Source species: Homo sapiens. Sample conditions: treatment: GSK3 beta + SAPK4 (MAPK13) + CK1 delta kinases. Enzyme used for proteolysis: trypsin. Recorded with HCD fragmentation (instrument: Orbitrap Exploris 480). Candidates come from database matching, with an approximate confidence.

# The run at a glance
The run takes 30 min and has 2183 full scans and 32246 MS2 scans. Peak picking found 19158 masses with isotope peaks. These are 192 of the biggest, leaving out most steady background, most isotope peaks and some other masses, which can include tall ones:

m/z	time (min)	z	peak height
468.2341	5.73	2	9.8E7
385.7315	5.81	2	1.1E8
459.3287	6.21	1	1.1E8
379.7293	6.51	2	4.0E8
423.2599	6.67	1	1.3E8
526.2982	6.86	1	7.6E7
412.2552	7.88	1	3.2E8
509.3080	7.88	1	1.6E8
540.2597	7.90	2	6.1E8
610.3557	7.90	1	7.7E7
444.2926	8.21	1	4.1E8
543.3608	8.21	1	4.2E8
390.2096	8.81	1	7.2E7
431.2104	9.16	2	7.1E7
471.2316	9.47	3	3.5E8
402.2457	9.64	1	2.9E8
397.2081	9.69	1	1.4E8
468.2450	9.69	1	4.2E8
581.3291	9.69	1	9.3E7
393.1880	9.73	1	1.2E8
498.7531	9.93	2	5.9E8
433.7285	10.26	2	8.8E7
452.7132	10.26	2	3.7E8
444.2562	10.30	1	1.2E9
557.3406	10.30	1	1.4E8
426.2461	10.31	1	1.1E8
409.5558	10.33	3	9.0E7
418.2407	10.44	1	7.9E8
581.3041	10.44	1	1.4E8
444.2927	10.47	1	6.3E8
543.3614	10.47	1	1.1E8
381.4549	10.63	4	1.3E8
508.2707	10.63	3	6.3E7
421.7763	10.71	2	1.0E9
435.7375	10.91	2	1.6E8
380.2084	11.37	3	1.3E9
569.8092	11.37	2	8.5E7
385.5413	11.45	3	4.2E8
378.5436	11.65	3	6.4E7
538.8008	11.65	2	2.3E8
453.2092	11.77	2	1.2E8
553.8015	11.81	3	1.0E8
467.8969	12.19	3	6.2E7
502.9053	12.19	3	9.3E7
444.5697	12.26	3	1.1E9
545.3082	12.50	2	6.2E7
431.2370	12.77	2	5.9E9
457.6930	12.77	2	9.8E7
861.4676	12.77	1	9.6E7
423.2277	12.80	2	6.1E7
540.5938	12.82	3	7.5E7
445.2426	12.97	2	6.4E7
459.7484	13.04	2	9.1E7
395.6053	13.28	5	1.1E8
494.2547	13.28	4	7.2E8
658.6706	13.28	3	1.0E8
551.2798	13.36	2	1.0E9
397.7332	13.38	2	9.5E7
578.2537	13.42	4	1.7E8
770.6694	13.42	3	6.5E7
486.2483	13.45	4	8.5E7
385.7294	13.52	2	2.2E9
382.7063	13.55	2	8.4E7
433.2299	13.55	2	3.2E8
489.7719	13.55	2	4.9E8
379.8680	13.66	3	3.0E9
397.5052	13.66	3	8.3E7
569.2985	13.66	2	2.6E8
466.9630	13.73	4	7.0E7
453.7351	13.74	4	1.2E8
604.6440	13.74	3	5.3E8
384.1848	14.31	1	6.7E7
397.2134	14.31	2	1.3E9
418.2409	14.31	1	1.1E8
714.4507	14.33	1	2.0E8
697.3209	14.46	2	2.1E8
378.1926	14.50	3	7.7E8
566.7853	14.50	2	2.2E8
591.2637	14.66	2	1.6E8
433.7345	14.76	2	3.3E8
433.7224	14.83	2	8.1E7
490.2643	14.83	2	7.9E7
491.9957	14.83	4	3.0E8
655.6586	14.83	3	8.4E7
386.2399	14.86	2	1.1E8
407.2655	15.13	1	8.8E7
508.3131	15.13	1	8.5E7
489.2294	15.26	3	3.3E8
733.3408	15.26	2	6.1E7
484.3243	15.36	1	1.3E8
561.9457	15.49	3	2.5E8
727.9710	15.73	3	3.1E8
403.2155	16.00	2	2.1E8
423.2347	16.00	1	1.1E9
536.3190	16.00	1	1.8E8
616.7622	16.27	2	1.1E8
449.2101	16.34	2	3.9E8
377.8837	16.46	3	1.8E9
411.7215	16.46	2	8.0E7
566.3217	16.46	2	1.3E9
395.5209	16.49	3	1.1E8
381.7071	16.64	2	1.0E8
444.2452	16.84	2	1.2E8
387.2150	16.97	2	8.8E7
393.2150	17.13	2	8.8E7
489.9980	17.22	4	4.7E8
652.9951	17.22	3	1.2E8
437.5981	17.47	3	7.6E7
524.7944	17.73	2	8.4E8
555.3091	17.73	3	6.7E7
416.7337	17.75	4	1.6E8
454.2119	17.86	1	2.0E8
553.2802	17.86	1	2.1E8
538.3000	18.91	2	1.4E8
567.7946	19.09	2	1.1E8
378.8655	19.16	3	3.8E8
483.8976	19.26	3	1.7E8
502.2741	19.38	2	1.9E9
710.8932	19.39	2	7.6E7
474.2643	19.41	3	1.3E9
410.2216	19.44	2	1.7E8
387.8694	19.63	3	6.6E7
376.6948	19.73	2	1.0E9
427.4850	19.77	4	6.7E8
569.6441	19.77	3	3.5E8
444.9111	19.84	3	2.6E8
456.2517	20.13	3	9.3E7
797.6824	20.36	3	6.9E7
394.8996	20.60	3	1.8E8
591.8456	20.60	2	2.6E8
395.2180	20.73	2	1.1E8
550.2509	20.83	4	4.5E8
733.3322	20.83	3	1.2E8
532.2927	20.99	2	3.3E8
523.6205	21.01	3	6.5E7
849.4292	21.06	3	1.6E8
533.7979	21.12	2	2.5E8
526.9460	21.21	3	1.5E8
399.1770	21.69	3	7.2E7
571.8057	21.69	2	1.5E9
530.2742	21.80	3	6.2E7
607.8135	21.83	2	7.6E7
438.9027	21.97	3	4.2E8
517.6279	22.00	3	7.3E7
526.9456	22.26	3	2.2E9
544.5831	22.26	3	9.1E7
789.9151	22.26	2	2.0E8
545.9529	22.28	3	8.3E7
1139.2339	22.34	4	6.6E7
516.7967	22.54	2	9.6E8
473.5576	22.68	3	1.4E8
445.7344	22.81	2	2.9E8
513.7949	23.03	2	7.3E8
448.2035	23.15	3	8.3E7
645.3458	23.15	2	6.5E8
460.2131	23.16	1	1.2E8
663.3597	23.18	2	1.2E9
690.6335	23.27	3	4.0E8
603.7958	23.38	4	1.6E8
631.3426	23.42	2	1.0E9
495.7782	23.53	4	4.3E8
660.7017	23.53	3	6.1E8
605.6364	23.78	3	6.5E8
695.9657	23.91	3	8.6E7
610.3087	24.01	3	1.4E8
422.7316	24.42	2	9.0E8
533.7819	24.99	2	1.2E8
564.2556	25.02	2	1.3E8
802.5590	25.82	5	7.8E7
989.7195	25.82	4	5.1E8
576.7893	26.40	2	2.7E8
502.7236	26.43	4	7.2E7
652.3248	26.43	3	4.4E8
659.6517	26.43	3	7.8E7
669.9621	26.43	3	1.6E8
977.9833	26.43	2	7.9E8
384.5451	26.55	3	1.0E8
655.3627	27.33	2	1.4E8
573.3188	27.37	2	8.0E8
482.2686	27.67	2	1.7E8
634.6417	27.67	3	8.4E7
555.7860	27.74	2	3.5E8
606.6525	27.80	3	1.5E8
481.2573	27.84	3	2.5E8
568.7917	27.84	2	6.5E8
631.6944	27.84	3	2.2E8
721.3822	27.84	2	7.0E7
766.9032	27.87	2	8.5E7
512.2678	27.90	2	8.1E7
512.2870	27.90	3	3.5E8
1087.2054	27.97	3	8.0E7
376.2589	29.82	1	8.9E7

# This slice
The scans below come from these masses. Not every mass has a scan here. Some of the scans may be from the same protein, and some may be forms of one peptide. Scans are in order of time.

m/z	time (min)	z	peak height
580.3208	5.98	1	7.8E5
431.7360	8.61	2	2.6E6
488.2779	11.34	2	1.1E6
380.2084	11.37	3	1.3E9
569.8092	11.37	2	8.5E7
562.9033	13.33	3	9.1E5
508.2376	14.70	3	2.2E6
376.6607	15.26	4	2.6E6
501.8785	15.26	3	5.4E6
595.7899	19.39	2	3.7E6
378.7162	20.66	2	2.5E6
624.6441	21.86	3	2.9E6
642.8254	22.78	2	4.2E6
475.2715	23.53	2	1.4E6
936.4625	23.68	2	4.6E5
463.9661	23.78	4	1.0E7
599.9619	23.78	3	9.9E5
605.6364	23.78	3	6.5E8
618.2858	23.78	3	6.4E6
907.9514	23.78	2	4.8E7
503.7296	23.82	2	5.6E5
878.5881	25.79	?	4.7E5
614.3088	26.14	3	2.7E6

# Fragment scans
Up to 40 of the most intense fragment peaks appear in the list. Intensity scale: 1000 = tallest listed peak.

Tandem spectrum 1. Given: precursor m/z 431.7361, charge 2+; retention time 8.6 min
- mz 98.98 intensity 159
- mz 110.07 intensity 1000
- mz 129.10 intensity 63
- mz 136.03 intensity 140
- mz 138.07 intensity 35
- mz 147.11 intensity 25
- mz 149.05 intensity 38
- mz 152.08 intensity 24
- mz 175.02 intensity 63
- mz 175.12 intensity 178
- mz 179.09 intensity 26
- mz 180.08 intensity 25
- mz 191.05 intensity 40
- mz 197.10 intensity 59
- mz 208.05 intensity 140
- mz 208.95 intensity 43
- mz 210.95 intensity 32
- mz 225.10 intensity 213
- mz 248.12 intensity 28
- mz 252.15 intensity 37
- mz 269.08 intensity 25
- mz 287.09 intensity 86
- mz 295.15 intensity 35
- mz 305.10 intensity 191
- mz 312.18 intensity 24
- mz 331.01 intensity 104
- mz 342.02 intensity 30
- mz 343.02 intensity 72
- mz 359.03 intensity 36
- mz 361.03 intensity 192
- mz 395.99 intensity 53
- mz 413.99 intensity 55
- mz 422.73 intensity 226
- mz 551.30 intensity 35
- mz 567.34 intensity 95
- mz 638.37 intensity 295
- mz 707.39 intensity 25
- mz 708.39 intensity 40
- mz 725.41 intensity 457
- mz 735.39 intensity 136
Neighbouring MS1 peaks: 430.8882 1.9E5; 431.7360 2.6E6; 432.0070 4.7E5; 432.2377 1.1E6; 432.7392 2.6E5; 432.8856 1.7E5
Interpretation: HSAGVVHR (0.99)
From: Mitogen-activated protein kinase 13 (MAPK13, O15264)
Peak identities: 110.07 is imm H | 725.41 is y7 | 638.37 is y6 | 422.73 is prec-H2O++ | 225.10 is b2 | 175.12 is y1 | 567.34 is y5 | 197.10 is a2 | 551.30 is b6 | 295.15 is y2-NH3 | 707.39 is y7-H2O | 312.18 is y2

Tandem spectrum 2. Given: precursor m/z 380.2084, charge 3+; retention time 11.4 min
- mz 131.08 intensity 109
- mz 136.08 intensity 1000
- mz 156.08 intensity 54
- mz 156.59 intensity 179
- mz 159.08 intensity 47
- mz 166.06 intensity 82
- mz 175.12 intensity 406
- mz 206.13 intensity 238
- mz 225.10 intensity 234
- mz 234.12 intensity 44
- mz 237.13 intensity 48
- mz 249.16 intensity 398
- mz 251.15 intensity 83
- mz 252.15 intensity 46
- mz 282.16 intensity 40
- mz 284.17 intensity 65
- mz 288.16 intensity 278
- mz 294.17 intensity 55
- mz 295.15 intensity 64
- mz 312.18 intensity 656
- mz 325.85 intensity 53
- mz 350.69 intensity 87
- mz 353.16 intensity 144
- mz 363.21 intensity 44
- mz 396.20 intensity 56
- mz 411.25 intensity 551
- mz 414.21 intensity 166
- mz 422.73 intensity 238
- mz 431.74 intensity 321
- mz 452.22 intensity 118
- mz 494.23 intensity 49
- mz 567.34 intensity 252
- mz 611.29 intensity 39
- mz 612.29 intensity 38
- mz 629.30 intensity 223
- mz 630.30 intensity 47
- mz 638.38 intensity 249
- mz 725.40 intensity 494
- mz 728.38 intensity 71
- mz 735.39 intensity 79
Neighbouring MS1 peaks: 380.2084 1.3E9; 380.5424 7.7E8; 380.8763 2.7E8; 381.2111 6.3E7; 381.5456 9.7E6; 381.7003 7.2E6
Compared with scan 1, the neutral mass is about 276.15 Da heavier. Recurring here: that scan's y1, y2, y5, y6 and y7.
Interpretation: YIHSAGVVHR (0.99)
From: Mitogen-activated protein kinase 13 (MAPK13, O15264)
Peak identities: 136.08 is imm Y | 312.18 is y2 | 411.25 is y3 | 725.40 is y7 | 175.12 is y1 | 249.16 is a2 | 431.74 is y8++ | 288.16 is y8+++ | 567.34 is y5 | 638.38 is y6 | 422.73 is y8-H2O++ | 206.13 is y3++ | 225.10 is internal HS | 629.30 is b6 | 156.59 is y2++ | 414.21 is b3 | 353.16 is internal HSAG | 131.08 is internal SA-CO | 251.15 is internal IH | 728.38 is b7 | 284.17 is y5++ | 295.15 is y2-NH3 | 396.20 is b3-H2O | 294.17 is y2-H2O | 325.85 is y9+++ | 237.13 is internal VH | 159.08 is internal SA | 363.21 is y7++ | 611.29 is b6-H2O

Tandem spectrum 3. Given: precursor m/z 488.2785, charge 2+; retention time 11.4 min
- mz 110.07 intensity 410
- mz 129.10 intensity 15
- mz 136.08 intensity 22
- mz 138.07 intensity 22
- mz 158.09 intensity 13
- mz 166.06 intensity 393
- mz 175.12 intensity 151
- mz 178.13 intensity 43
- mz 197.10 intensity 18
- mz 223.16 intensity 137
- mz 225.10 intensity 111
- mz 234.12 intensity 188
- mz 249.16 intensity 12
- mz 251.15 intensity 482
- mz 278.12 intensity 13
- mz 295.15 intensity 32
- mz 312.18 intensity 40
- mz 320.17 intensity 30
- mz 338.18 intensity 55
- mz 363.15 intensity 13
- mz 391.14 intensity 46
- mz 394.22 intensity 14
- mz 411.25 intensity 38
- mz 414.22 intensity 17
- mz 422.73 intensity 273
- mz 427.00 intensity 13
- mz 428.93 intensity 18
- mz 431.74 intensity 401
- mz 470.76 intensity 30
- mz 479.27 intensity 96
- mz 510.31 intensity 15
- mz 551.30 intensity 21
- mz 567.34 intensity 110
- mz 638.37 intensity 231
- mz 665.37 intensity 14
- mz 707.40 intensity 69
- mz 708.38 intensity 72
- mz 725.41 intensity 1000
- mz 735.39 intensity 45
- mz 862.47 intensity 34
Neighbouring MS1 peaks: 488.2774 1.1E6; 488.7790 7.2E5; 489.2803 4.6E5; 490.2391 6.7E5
Against scan 1, this peptide measures about 113.08 Da heavier. The peaks in common include scan 1's y1, y2, y5, y6 and y7. Moved by the same mass: scan 1's b2 to 338.18 (b3 here).
Interpretation: IHSAGVVHR (0.99)
From: Mitogen-activated protein kinase 13 (MAPK13, O15264)
Peak identities: 725.41 is y7 | 251.15 is b2 | 110.07 is imm H | 431.74 is y8++ | 422.73 is y8-H2O++ | 638.37 is y6 | 175.12 is y1 | 223.16 is a2 | 225.10 is internal HS | 567.34 is y5 | 479.27 is prec-H2O++ | 708.38 is y7-NH3 | 707.40 is y7-H2O | 338.18 is b3 | 312.18 is y2 | 411.25 is y3 | 862.47 is y8 | 295.15 is y2-NH3 | 320.17 is b3-H2O | 197.10 is internal HS-CO | 510.31 is y4 | 394.22 is y3-NH3 | 158.09 is y1-NH3

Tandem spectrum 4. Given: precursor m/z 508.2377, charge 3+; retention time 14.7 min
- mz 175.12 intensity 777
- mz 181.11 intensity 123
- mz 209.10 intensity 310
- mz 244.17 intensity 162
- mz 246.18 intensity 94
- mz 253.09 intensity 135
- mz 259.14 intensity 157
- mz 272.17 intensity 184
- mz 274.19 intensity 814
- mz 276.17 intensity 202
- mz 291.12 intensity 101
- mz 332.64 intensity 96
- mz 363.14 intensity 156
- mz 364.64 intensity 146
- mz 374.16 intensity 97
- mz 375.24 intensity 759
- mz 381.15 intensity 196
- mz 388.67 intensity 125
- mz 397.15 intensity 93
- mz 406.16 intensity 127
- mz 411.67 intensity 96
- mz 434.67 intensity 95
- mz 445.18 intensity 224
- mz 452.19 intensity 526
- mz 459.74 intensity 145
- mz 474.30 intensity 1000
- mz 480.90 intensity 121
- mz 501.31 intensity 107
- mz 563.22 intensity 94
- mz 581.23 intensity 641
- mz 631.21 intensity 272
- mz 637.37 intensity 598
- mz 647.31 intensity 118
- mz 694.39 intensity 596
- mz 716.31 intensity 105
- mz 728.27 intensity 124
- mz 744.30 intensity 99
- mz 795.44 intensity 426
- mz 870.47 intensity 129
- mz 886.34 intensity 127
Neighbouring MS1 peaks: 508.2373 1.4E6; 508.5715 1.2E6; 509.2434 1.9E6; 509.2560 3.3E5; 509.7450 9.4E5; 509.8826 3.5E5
Interpretation: HAD(+57.02)AEM(+15.99)TGYVVTR (0.60); or (+57.02)-HADAEM(+15.99)TGYVVTR (0.10)
From: Mitogen-activated protein kinase 13 (MAPK13, O15264), if the peptide is right
Peak identities for the leading candidate: 474.30 is y4 | 175.12 is y1 | 375.24 is y3 | 581.23 is b5 | 637.37 is y5 | 694.39 is y6 | 452.19 is b4 | 795.44 is y7 | 209.10 is b2 | 276.17 is y2 | 381.15 is b3 | 259.14 is y2-NH3 | 363.14 is b3-H2O | 364.64 is b6++ | 406.16 is b7-H2O++ | 886.34 is b8 | 728.27 is b6 | 181.11 is a2 | 291.12 is b5++ | 434.67 is b8-H2O++ | 563.22 is b5-H2O

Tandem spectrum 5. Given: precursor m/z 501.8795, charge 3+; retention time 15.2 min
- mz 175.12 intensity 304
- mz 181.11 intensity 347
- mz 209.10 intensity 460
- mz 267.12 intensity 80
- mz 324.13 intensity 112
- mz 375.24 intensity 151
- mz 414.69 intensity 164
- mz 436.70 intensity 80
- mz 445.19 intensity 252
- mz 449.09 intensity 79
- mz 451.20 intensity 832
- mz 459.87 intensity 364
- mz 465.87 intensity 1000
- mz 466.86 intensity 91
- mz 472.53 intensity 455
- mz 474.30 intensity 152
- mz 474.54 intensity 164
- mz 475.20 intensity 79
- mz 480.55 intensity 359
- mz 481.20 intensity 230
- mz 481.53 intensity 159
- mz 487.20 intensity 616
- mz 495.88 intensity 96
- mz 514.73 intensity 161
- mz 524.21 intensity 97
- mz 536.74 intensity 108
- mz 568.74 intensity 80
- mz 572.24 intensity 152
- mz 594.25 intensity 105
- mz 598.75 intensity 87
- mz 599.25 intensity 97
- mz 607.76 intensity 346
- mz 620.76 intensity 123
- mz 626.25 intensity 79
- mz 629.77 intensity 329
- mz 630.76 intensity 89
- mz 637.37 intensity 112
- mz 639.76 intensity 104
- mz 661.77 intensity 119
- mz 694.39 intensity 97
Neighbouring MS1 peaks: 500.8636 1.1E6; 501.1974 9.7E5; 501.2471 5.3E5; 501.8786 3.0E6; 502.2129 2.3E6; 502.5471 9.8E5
Interpretation: HADAEM(+15.99)TGYVVTR + a calcium ion in place of two protons (+37.947 Da) (site open) (0.90)
From: Mitogen-activated protein kinase 13 (MAPK13, O15264)
Peak identities: 209.10 is b2 | 480.55 is prec-CH4SO+++ | 181.11 is a2 | 175.12 is y1 | 474.30 is y4 | 375.24 is y3 | 324.13 is b3 | 637.37 is y5 | 639.76 is y11-NH3++ | 694.39 is y6 | 495.88 is prec-H2O+++

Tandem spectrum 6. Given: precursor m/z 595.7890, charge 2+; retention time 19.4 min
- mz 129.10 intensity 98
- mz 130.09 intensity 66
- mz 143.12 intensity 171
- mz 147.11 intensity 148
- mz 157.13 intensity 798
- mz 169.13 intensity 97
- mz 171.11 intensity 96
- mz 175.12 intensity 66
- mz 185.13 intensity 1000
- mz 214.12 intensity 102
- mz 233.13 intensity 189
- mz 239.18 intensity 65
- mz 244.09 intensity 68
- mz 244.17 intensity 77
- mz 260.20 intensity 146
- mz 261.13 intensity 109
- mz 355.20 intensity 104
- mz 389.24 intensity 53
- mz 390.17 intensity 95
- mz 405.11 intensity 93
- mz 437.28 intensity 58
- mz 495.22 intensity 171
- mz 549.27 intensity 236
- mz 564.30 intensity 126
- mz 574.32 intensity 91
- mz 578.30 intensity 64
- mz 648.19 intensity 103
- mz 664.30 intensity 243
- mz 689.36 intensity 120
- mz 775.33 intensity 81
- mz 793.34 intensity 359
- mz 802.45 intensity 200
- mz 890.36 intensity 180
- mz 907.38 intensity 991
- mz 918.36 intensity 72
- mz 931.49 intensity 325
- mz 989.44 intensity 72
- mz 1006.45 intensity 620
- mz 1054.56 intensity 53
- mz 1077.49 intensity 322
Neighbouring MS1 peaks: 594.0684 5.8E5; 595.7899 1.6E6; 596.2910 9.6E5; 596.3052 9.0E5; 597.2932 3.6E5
Interpretation: LAVNEDC(+57.02)ELK (0.99)
From: Mitogen-activated protein kinase 13 (MAPK13, O15264) (or a close relative)
Peak identities: 185.13 is b2 | 907.38 is y7 | 157.13 is a2 | 1006.45 is y8 | 793.34 is y6 | 1077.49 is y9 | 664.30 is y5 | 549.27 is y4 | 890.36 is y7-NH3 | 143.12 is internal AV-CO | 147.11 is y1 | 260.20 is y2 | 214.12 is internal VN | 129.10 is y1-H2O | 171.11 is internal AV | 405.11 is internal EDC(+57.02) | 775.33 is y6-H2O | 244.09 is internal NE | 130.09 is y1-NH3 | 389.24 is y3

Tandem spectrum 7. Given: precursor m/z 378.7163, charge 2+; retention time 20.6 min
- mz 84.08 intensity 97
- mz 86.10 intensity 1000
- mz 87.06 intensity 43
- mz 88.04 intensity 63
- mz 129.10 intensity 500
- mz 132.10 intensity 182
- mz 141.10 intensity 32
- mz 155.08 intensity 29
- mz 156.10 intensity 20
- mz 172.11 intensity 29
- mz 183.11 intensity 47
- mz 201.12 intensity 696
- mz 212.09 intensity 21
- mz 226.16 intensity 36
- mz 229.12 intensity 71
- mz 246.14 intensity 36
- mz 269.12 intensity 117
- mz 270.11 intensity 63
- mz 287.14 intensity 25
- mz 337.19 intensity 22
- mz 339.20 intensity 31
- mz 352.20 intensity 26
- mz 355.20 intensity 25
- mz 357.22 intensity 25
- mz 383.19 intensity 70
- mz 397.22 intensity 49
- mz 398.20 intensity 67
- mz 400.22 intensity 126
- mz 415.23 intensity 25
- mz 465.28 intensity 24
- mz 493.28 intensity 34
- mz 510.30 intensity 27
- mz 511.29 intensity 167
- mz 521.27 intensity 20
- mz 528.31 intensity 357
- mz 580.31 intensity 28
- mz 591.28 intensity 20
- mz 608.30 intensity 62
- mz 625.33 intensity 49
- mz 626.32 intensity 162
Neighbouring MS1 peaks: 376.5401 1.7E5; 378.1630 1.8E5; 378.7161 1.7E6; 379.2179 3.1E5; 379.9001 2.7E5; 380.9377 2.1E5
Interpretation: DLKPGNL (0.85)
From: Mitogen-activated protein kinase 13 (MAPK13, O15264) (or a close relative)
Peak identities: 86.10 is imm L/I | 201.12 is a2 | 528.31 is y5 | 132.10 is y1 | 511.29 is b5 | 400.22 is y4 | 269.12 is internal PGN | 84.08 is imm K-NH3 | 229.12 is b2 | 383.19 is y4-NH3 | 88.04 is a1 | 608.30 is b6-NH3 | 625.33 is b6 | 397.22 is internal KPGN | 87.06 is imm N | 246.14 is y2 | 226.16 is internal KP | 493.28 is b5-H2O | 339.20 is b3-H2O | 155.08 is internal PG | 357.22 is b3

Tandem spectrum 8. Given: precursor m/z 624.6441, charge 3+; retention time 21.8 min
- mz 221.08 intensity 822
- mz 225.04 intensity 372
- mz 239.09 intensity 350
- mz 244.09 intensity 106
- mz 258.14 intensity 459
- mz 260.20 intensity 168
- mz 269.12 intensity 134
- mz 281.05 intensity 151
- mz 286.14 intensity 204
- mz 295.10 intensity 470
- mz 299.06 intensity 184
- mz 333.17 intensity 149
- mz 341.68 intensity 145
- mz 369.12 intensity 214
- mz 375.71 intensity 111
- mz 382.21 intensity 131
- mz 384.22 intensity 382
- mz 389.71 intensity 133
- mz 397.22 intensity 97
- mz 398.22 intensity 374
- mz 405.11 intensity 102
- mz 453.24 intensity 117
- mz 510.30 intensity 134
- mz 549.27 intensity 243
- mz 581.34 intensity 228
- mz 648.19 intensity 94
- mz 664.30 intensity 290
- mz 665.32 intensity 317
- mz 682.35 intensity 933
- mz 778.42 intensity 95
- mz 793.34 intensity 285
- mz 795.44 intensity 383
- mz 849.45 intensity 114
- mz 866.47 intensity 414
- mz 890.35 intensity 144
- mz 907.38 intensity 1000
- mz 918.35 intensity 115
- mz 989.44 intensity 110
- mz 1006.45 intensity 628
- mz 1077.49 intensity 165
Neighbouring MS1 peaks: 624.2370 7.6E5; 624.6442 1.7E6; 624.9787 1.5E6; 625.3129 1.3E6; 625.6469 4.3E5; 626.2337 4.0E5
Interpretation: D(+57.02)LKPGNLAVNEDC(+57.02)ELK (0.45); or (+57.02)-DLKPGNLAVNEDC(+57.02)ELK (0.20); or DLK(+57.02)PGNLAVNEDC(+57.02)ELK (0.05)
From: Mitogen-activated protein kinase 13 (MAPK13, O15264) (or a close relative), if the peptide is right
Peak identities for the leading candidate: 907.38 is y7 | 682.35 is b6 | 1006.45 is y8 | 258.14 is a2 | 866.47 is b8 | 795.44 is b7 | 398.22 is b7++ | 665.32 is b6-NH3 | 664.30 is y5 | 793.34 is y6 | 549.27 is y4 | 286.14 is b2 | 260.20 is y2 | 1077.49 is y9 | 333.17 is b6-NH3++ | 341.68 is b6++ | 890.35 is y7-NH3 | 269.12 is internal PGN | 389.71 is b7-NH3++ | 382.21 is internal PGNL | 453.24 is internal PGNLA | 849.45 is b8-NH3 | 244.09 is internal NE | 405.11 is internal EDC(+57.02) | 778.42 is b7-NH3

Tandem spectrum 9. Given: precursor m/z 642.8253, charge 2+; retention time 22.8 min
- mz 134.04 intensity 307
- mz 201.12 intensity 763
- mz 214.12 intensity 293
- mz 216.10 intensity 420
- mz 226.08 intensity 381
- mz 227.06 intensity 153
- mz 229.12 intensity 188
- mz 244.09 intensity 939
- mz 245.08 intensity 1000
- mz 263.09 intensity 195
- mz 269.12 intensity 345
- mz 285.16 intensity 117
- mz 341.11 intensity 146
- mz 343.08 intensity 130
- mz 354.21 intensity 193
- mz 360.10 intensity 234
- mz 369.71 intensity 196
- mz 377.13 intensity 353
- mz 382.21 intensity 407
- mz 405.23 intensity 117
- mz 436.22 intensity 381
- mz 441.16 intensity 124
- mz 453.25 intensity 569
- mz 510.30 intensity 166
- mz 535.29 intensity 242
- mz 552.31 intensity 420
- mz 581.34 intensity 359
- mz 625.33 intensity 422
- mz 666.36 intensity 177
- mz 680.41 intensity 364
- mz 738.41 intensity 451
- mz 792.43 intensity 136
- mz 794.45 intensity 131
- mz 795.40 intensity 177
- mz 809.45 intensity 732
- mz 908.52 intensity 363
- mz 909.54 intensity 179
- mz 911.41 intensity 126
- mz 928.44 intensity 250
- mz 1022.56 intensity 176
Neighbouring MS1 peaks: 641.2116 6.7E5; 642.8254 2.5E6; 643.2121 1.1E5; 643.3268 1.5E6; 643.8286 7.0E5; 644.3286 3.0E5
Relative to scan 7, the neutral mass is about 528.22 Da heavier. The peaks in common include scan 7's b2 and b6. Shifted by that mass: scan 7's y4 to 928.44 (y9 here).
Interpretation: DLKPGNLAVNED (0.99)
From: Mitogen-activated protein kinase 13 (MAPK13, O15264) (or a close relative)
Peak identities: 245.08 is y2-H2O | 244.09 is internal NE | 201.12 is a2 | 809.45 is b8 | 453.25 is internal PGNLA | 738.41 is b7 | 625.33 is b6 | 552.31 is internal PGNLAV | 216.10 is internal NE-CO | 382.21 is internal PGNL | 226.08 is internal NE-H2O | 908.52 is b9 | 377.13 is y3 | 269.12 is internal PGN | 134.04 is y1 | 214.12 is internal VN | 928.44 is y9 | 360.10 is y3-NH3 | 369.71 is b7++ | 263.09 is y2 | 229.12 is b2 | 1022.56 is b10 | 792.43 is b8-NH3 | 911.41 is y9-NH3 | 285.16 is internal GNL | 405.23 is b8++

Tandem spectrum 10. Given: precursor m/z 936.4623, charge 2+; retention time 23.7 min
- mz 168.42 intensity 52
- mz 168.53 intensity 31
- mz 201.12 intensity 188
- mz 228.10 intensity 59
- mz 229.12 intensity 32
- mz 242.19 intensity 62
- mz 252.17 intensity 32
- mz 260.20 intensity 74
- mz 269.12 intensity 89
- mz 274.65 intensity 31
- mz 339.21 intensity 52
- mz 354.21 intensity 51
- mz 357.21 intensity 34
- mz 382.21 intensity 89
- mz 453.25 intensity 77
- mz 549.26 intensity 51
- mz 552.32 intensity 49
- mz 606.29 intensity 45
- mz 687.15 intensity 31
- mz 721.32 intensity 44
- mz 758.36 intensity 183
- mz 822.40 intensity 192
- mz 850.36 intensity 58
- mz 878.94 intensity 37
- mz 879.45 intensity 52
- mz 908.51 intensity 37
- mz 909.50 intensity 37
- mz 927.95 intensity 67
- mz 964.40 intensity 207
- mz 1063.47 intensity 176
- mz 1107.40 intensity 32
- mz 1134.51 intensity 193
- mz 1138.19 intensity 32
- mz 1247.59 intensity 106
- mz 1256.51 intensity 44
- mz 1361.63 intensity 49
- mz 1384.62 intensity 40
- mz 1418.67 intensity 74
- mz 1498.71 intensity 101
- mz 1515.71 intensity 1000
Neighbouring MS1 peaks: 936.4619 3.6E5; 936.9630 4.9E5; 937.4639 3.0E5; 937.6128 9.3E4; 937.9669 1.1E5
Interpretation: DLKPGNLAVNED(+57.02)C(+57.02)ELK (0.35); or DLKPGNLAVNEDC(+57.02)E(+57.02)LK (0.35)
From: Mitogen-activated protein kinase 13 (MAPK13, O15264) (or a close relative), if the peptide is right
Peak identities for the leading candidate: 1515.71 is y13 | 964.40 is y7 | 1134.51 is y9 | 822.40 is y14++ | 201.12 is a2 | 758.36 is y13++ | 1063.47 is y8 | 1247.59 is y10 | 382.21 is internal PGNL | 269.12 is internal PGN | 453.25 is internal PGNLA | 1418.67 is y12 | 260.20 is y2 | 927.95 is prec-NH3++ | 242.19 is y2-H2O | 850.36 is y6 | 339.21 is b3-H2O | 879.45 is y15++ isotope | 549.26 is y4 | 552.32 is internal PGNLAV | 1361.63 is y11 | 721.32 is y5 | 878.94 is y15++ | 908.51 is b9 | 357.21 is b3 | 229.12 is b2

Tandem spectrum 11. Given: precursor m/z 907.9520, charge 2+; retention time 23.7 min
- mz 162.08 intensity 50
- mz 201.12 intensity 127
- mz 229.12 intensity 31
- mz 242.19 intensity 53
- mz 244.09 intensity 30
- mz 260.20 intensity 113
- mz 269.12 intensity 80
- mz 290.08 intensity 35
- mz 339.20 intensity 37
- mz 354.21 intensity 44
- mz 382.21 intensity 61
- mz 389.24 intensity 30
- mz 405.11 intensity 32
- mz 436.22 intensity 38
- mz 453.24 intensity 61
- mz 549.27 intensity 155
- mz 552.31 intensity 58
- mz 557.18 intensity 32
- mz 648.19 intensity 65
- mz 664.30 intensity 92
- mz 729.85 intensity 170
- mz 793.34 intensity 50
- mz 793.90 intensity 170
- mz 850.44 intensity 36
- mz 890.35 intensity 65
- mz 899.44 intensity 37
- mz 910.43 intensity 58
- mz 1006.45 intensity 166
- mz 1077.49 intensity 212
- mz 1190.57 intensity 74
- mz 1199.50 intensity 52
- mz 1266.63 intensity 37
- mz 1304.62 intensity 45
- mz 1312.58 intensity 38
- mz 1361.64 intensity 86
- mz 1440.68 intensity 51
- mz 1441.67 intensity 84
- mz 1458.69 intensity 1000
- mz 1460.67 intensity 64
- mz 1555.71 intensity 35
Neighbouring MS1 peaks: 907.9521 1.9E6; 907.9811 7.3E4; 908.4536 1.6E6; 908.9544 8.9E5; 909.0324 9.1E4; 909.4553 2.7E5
Against scan 9, the neutral mass is about 530.25 Da heavier. Recurring here: that scan's b2. Shifted by that mass: scan 9's y1 to 664.30 (y5 here), y2 to 793.34 (y6 here), y9 to 1458.69 (y13 here).
Interpretation: DLKPGNLAVNEDC(+57.02)ELK (0.99)
From: Mitogen-activated protein kinase 13 (MAPK13, O15264) (or a close relative)
Peak identities: 1458.69 is y13 | 1077.49 is y9 | 729.85 is y13++ | 793.90 is y14++ | 1006.45 is y8 | 549.27 is y4 | 201.12 is a2 | 260.20 is y2 | 664.30 is y5 | 1361.64 is y12 | 1441.67 is y13-NH3 | 269.12 is internal PGN | 1190.57 is y10 | 890.35 is y7-NH3 | 453.24 is internal PGNLA | 382.21 is internal PGNL | 552.31 is internal PGNLAV | 242.19 is y2-H2O | 1440.68 is y13-H2O | 793.34 is y6 | 1304.62 is y11 | 1266.63 is b12 | 899.44 is prec-NH3++ | 339.20 is b3-H2O | 850.44 is y15++ | 290.08 is internal C(+57.02)E | 1555.71 is b14 | 405.11 is internal EDC(+57.02) | 229.12 is b2 | 389.24 is y3 | 244.09 is internal NE

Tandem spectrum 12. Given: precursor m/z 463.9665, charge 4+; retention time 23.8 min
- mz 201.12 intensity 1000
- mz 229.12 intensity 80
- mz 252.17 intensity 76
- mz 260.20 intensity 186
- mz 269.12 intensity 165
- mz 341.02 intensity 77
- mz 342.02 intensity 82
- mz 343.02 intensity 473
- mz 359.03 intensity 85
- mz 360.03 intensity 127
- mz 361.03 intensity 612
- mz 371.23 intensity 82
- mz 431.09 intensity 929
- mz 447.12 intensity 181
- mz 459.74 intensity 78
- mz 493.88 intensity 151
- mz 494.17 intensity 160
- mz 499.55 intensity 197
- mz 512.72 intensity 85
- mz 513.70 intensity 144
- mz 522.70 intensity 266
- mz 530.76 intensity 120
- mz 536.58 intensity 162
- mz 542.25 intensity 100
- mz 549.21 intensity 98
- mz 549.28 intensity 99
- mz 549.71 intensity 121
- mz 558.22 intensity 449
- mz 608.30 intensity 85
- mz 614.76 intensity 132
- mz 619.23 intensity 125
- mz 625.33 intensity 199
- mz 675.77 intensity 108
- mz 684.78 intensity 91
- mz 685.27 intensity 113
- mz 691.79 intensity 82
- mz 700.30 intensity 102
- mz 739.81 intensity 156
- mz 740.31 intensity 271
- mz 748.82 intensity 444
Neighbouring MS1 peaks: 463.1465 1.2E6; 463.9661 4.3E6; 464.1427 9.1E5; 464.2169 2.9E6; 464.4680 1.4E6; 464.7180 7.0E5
Compared with scan 11, this peptide measures about 37.95 Da heavier. Recurring here: scan 11's b2, y2 and y4. Moved by the same mass, divided by the ion's charge: that scan's y13++ to 748.82.
Interpretation: DLKPGNLAVNEDC(+57.02)ELK, carrying a calcium ion in place of two protons (+37.947 Da) at an undetermined site (0.90)
From: Mitogen-activated protein kinase 13 (MAPK13, O15264) (or a close relative)
Peak identities: 201.12 is a2 | 558.22 is y9++ | 748.82 is y13++ | 740.31 is y13-NH3++ | 522.70 is y8++ | 625.33 is b6 | 260.20 is y2 | 269.12 is internal PGN | 739.81 is y13-H2O++ | 513.70 is y8-H2O++ | 614.76 is y10++ | 549.71 is y9-NH3++ | 700.30 is y12++ | 542.25 is y14+++ | 549.28 is y4 | 549.21 is y9-H2O++ | 608.30 is b6-NH3 | 371.23 is y3-H2O | 691.79 is y12-NH3++ | 229.12 is b2

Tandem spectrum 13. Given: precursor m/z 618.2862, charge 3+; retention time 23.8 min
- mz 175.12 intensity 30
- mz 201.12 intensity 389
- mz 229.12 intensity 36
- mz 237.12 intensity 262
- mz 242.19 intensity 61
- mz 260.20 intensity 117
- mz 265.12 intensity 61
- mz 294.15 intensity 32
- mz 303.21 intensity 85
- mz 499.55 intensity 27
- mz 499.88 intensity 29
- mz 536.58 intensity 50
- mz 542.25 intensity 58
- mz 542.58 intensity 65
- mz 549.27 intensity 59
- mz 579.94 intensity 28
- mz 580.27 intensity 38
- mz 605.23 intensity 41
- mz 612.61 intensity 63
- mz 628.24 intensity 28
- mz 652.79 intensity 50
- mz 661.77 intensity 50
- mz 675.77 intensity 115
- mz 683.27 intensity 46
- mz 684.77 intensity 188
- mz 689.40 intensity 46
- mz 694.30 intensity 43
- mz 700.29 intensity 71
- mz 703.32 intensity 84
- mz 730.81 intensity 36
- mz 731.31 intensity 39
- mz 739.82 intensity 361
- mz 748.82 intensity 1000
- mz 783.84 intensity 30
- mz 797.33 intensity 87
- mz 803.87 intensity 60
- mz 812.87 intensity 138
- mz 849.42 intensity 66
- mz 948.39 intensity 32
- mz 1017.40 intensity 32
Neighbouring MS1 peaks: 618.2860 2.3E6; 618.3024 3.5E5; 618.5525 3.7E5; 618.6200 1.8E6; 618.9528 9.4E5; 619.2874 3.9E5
Interpretation: DLKPGNLAVNEDC(+57.02)ELK plus a calcium ion in place of two protons (+37.947 Da), site not determined (0.40)
From: Mitogen-activated protein kinase 13 (MAPK13, O15264) (or a close relative), if the peptide is right
Peak identities: 748.82 is y13++ | 201.12 is a2 | 739.82 is y13-H2O++ | 812.87 is y14++ | 260.20 is y2 | 797.33 is b14++ | 700.29 is y12++ | 542.58 is y14+++ isotope | 612.61 is prec-NH3+++ | 242.19 is y2-H2O | 803.87 is y14-H2O++ | 549.27 is y4 | 542.25 is y14+++ | 652.79 is b12++ | 580.27 is y15+++ isotope | 229.12 is b2 | 499.88 is y13+++ isotope | 579.94 is y15+++ | 499.55 is y13+++

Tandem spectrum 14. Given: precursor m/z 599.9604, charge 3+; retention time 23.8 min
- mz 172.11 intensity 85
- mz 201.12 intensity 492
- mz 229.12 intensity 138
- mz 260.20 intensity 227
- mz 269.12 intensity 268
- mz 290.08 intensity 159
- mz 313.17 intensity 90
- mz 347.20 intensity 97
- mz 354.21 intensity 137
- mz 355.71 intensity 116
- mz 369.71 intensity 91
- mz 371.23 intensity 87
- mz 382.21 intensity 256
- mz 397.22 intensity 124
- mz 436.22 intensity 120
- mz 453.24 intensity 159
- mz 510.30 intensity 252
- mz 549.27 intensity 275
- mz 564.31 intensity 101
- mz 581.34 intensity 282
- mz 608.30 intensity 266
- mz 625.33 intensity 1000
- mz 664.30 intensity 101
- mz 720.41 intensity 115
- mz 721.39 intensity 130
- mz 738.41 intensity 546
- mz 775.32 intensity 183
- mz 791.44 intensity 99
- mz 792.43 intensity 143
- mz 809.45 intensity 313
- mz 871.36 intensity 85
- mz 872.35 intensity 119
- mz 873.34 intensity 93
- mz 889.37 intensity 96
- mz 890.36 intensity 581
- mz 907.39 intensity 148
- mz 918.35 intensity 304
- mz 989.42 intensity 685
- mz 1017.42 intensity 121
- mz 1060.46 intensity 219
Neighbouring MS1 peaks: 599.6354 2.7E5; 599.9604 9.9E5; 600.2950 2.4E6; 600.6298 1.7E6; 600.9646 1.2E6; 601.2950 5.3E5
Compared with scan 11, the neutral mass is about 17.03 Da lighter. The peaks in common include scan 11's b2, y2, y4 and y5. Shifted by that mass: that scan's y8 to 989.42, y9 to 1060.46.
Interpretation: DLKPGNLAVN(-17.03)EDC(+57.02)ELK (0.75)
From: Mitogen-activated protein kinase 13 (MAPK13, O15264) (or a close relative), if the peptide is right
Peak identities: 625.33 is b6 | 989.42 is y8 | 890.36 is y7 | 738.41 is b7 | 201.12 is a2 | 809.45 is b8 | 549.27 is y4 | 269.12 is internal PGN | 608.30 is b6-NH3 | 382.21 is internal PGNL | 260.20 is y2 | 1060.46 is y9 | 775.32 is y6-H2O | 453.24 is internal PGNLA | 290.08 is internal C(+57.02)E | 792.43 is b8-NH3 | 229.12 is b2 | 721.39 is b7-NH3 | 397.22 is internal KPGN | 872.35 is y7-H2O | 720.41 is b7-H2O | 664.30 is y5 | 791.44 is b8-H2O | 369.71 is b7++ | 313.17 is b6++ | 371.23 is y3-H2O

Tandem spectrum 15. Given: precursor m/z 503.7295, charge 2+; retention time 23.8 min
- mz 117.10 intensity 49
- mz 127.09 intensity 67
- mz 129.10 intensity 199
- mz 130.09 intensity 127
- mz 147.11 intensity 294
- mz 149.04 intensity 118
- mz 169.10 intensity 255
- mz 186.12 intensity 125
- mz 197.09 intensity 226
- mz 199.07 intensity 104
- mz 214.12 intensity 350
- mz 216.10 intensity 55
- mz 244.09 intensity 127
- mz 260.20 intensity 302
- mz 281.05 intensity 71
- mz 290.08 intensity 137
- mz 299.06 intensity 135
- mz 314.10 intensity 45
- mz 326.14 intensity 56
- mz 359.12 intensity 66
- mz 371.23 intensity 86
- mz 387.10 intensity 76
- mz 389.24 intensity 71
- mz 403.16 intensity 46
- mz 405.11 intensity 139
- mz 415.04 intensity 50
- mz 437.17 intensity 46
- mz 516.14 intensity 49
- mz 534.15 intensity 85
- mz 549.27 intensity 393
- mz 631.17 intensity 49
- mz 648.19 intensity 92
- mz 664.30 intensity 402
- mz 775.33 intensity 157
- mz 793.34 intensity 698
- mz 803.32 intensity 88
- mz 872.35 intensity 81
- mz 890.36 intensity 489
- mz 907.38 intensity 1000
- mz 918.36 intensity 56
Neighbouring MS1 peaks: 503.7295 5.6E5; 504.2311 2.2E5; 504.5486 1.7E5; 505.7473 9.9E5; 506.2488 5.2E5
Against scan 6, the neutral mass is about 184.12 Da lighter. Recurring here: that scan's y1, y2, y3, y4, y5, y6 and y7.
Interpretation: VNEDC(+57.02)ELK (0.99)
From: Mitogen-activated protein kinase 13 (MAPK13, O15264) (or a close relative)
Peak identities: 907.38 is y7 | 793.34 is y6 | 890.36 is y7-NH3 | 664.30 is y5 | 549.27 is y4 | 214.12 is b2 | 260.20 is y2 | 147.11 is y1 | 197.09 is b2-NH3 | 129.10 is y1-H2O | 775.33 is y6-H2O | 405.11 is internal EDC(+57.02) | 290.08 is internal C(+57.02)E | 130.09 is y1-NH3 | 244.09 is internal NE | 186.12 is a2 | 371.23 is y3-H2O | 387.10 is internal EDC(+57.02)-H2O | 389.24 is y3 | 359.12 is internal NED | 326.14 is b3-NH3 | 216.10 is internal NE-CO | 403.16 is internal C(+57.02)EL

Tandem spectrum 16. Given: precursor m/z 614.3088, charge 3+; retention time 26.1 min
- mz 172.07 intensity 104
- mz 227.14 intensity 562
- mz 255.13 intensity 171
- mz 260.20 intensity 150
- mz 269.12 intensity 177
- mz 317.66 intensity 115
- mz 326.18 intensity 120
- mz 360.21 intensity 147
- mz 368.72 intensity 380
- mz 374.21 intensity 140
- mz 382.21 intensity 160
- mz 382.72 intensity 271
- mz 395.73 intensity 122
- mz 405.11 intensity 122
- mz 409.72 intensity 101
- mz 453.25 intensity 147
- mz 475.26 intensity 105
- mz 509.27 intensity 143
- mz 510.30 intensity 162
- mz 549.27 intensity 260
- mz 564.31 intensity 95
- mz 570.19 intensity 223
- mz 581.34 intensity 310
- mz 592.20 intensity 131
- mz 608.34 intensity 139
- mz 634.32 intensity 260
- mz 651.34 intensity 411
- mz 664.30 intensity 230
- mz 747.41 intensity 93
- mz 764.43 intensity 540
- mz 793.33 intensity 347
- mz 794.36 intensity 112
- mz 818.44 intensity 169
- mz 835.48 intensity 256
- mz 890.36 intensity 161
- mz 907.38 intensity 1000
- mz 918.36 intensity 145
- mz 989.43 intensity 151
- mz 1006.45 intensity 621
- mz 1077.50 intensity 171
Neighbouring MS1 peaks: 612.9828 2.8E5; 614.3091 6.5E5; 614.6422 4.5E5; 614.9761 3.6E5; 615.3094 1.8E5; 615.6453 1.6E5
Relative to scan 11, this peptide measures about 26.02 Da heavier. Recurring here: that scan's y2, y4, y5, y6, y8 and y9. Moved by the same mass: that scan's b2 to 255.13.
Interpretation: (+26.02)-DLKPGNLAVNEDC(+57.02)ELK (0.80)
From: Mitogen-activated protein kinase 13 (MAPK13, O15264) (or a close relative), if the peptide is right
Peak identities: 907.38 is y7 | 1006.45 is y8 | 227.14 is a2 | 764.43 is b7 | 651.34 is b6 | 793.33 is y6 | 382.72 is b7++ | 634.32 is b6-NH3 | 549.27 is y4 | 835.48 is b8 | 664.30 is y5 | 269.12 is internal PGN | 255.13 is b2 | 1077.50 is y9 | 818.44 is b8-NH3 | 890.36 is y7-NH3 | 382.21 is internal PGNL | 989.43 is y8-NH3 | 260.20 is y2 | 453.25 is internal PGNLA | 374.21 is b7-NH3++ | 405.11 is internal EDC(+57.02) | 326.18 is b6++ | 317.66 is b6-NH3++ | 172.07 is internal GN | 409.72 is b8-NH3++ | 747.41 is b7-NH3

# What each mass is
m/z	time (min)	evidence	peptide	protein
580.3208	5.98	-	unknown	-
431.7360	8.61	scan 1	HSAGVVHR	MAPK13
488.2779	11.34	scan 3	IHSAGVVHR	MAPK13
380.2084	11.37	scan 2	YIHSAGVVHR	MAPK13
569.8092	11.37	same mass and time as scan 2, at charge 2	YIHSAGVVHR	MAPK13
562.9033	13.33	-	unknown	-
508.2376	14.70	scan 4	HAD(+57.02)AEM(+15.99)TGYVVTR (uncertain)	MAPK13, if the peptide is right
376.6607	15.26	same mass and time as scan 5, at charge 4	HADAEM(+15.99)TGYVVTR plus a calcium ion in place of two protons (+37.947 Da), site not determined	MAPK13
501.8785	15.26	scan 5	HADAEM(+15.99)TGYVVTR + a calcium ion in place of two protons (+37.947 Da) (site open)	MAPK13
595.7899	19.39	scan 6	LAVNEDC(+57.02)ELK	MAPK13 (or a close relative)
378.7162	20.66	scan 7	DLKPGNL	MAPK13 (or a close relative)
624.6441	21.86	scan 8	D(+57.02)LKPGNLAVNEDC(+57.02)ELK (only a guess)	MAPK13 (or a close relative), if the peptide is right
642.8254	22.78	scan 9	DLKPGNLAVNED	MAPK13 (or a close relative)
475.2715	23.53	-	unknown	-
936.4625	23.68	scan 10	DLKPGNLAVNED(+57.02)C(+57.02)ELK (only a guess)	MAPK13 (or a close relative), if the peptide is right
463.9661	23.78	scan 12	DLKPGNLAVNEDC(+57.02)ELK plus a calcium ion in place of two protons (+37.947 Da), site not determined	MAPK13 (or a close relative)
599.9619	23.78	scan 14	DLKPGNLAVN(-17.03)EDC(+57.02)ELK (uncertain)	MAPK13 (or a close relative), if the peptide is right
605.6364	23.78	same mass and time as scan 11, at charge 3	DLKPGNLAVNEDC(+57.02)ELK	MAPK13 (or a close relative)
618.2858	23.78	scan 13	DLKPGNLAVNEDC(+57.02)ELK with a calcium ion in place of two protons (+37.947 Da); the site is not settled (only a guess)	MAPK13 (or a close relative), if the peptide is right
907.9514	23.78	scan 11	DLKPGNLAVNEDC(+57.02)ELK	MAPK13 (or a close relative)
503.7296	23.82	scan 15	VNEDC(+57.02)ELK	MAPK13 (or a close relative)
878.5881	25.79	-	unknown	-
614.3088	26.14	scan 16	(+26.02)-DLKPGNLAVNEDC(+57.02)ELK (uncertain)	MAPK13 (or a close relative), if the peptide is right

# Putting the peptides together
- Scans 1, 2, 3, 5, 6, 7, 9, 11, 12 and 15: 9 peptides of Mitogen-activated protein kinase 13 (MAPK13, O15264). These scans cover residues 140-165 and 174-186 of its 365 residues. 5 of the peptides could also come from a close relative. Scans 4, 8, 10, 13, 14 and 16 may belong here too.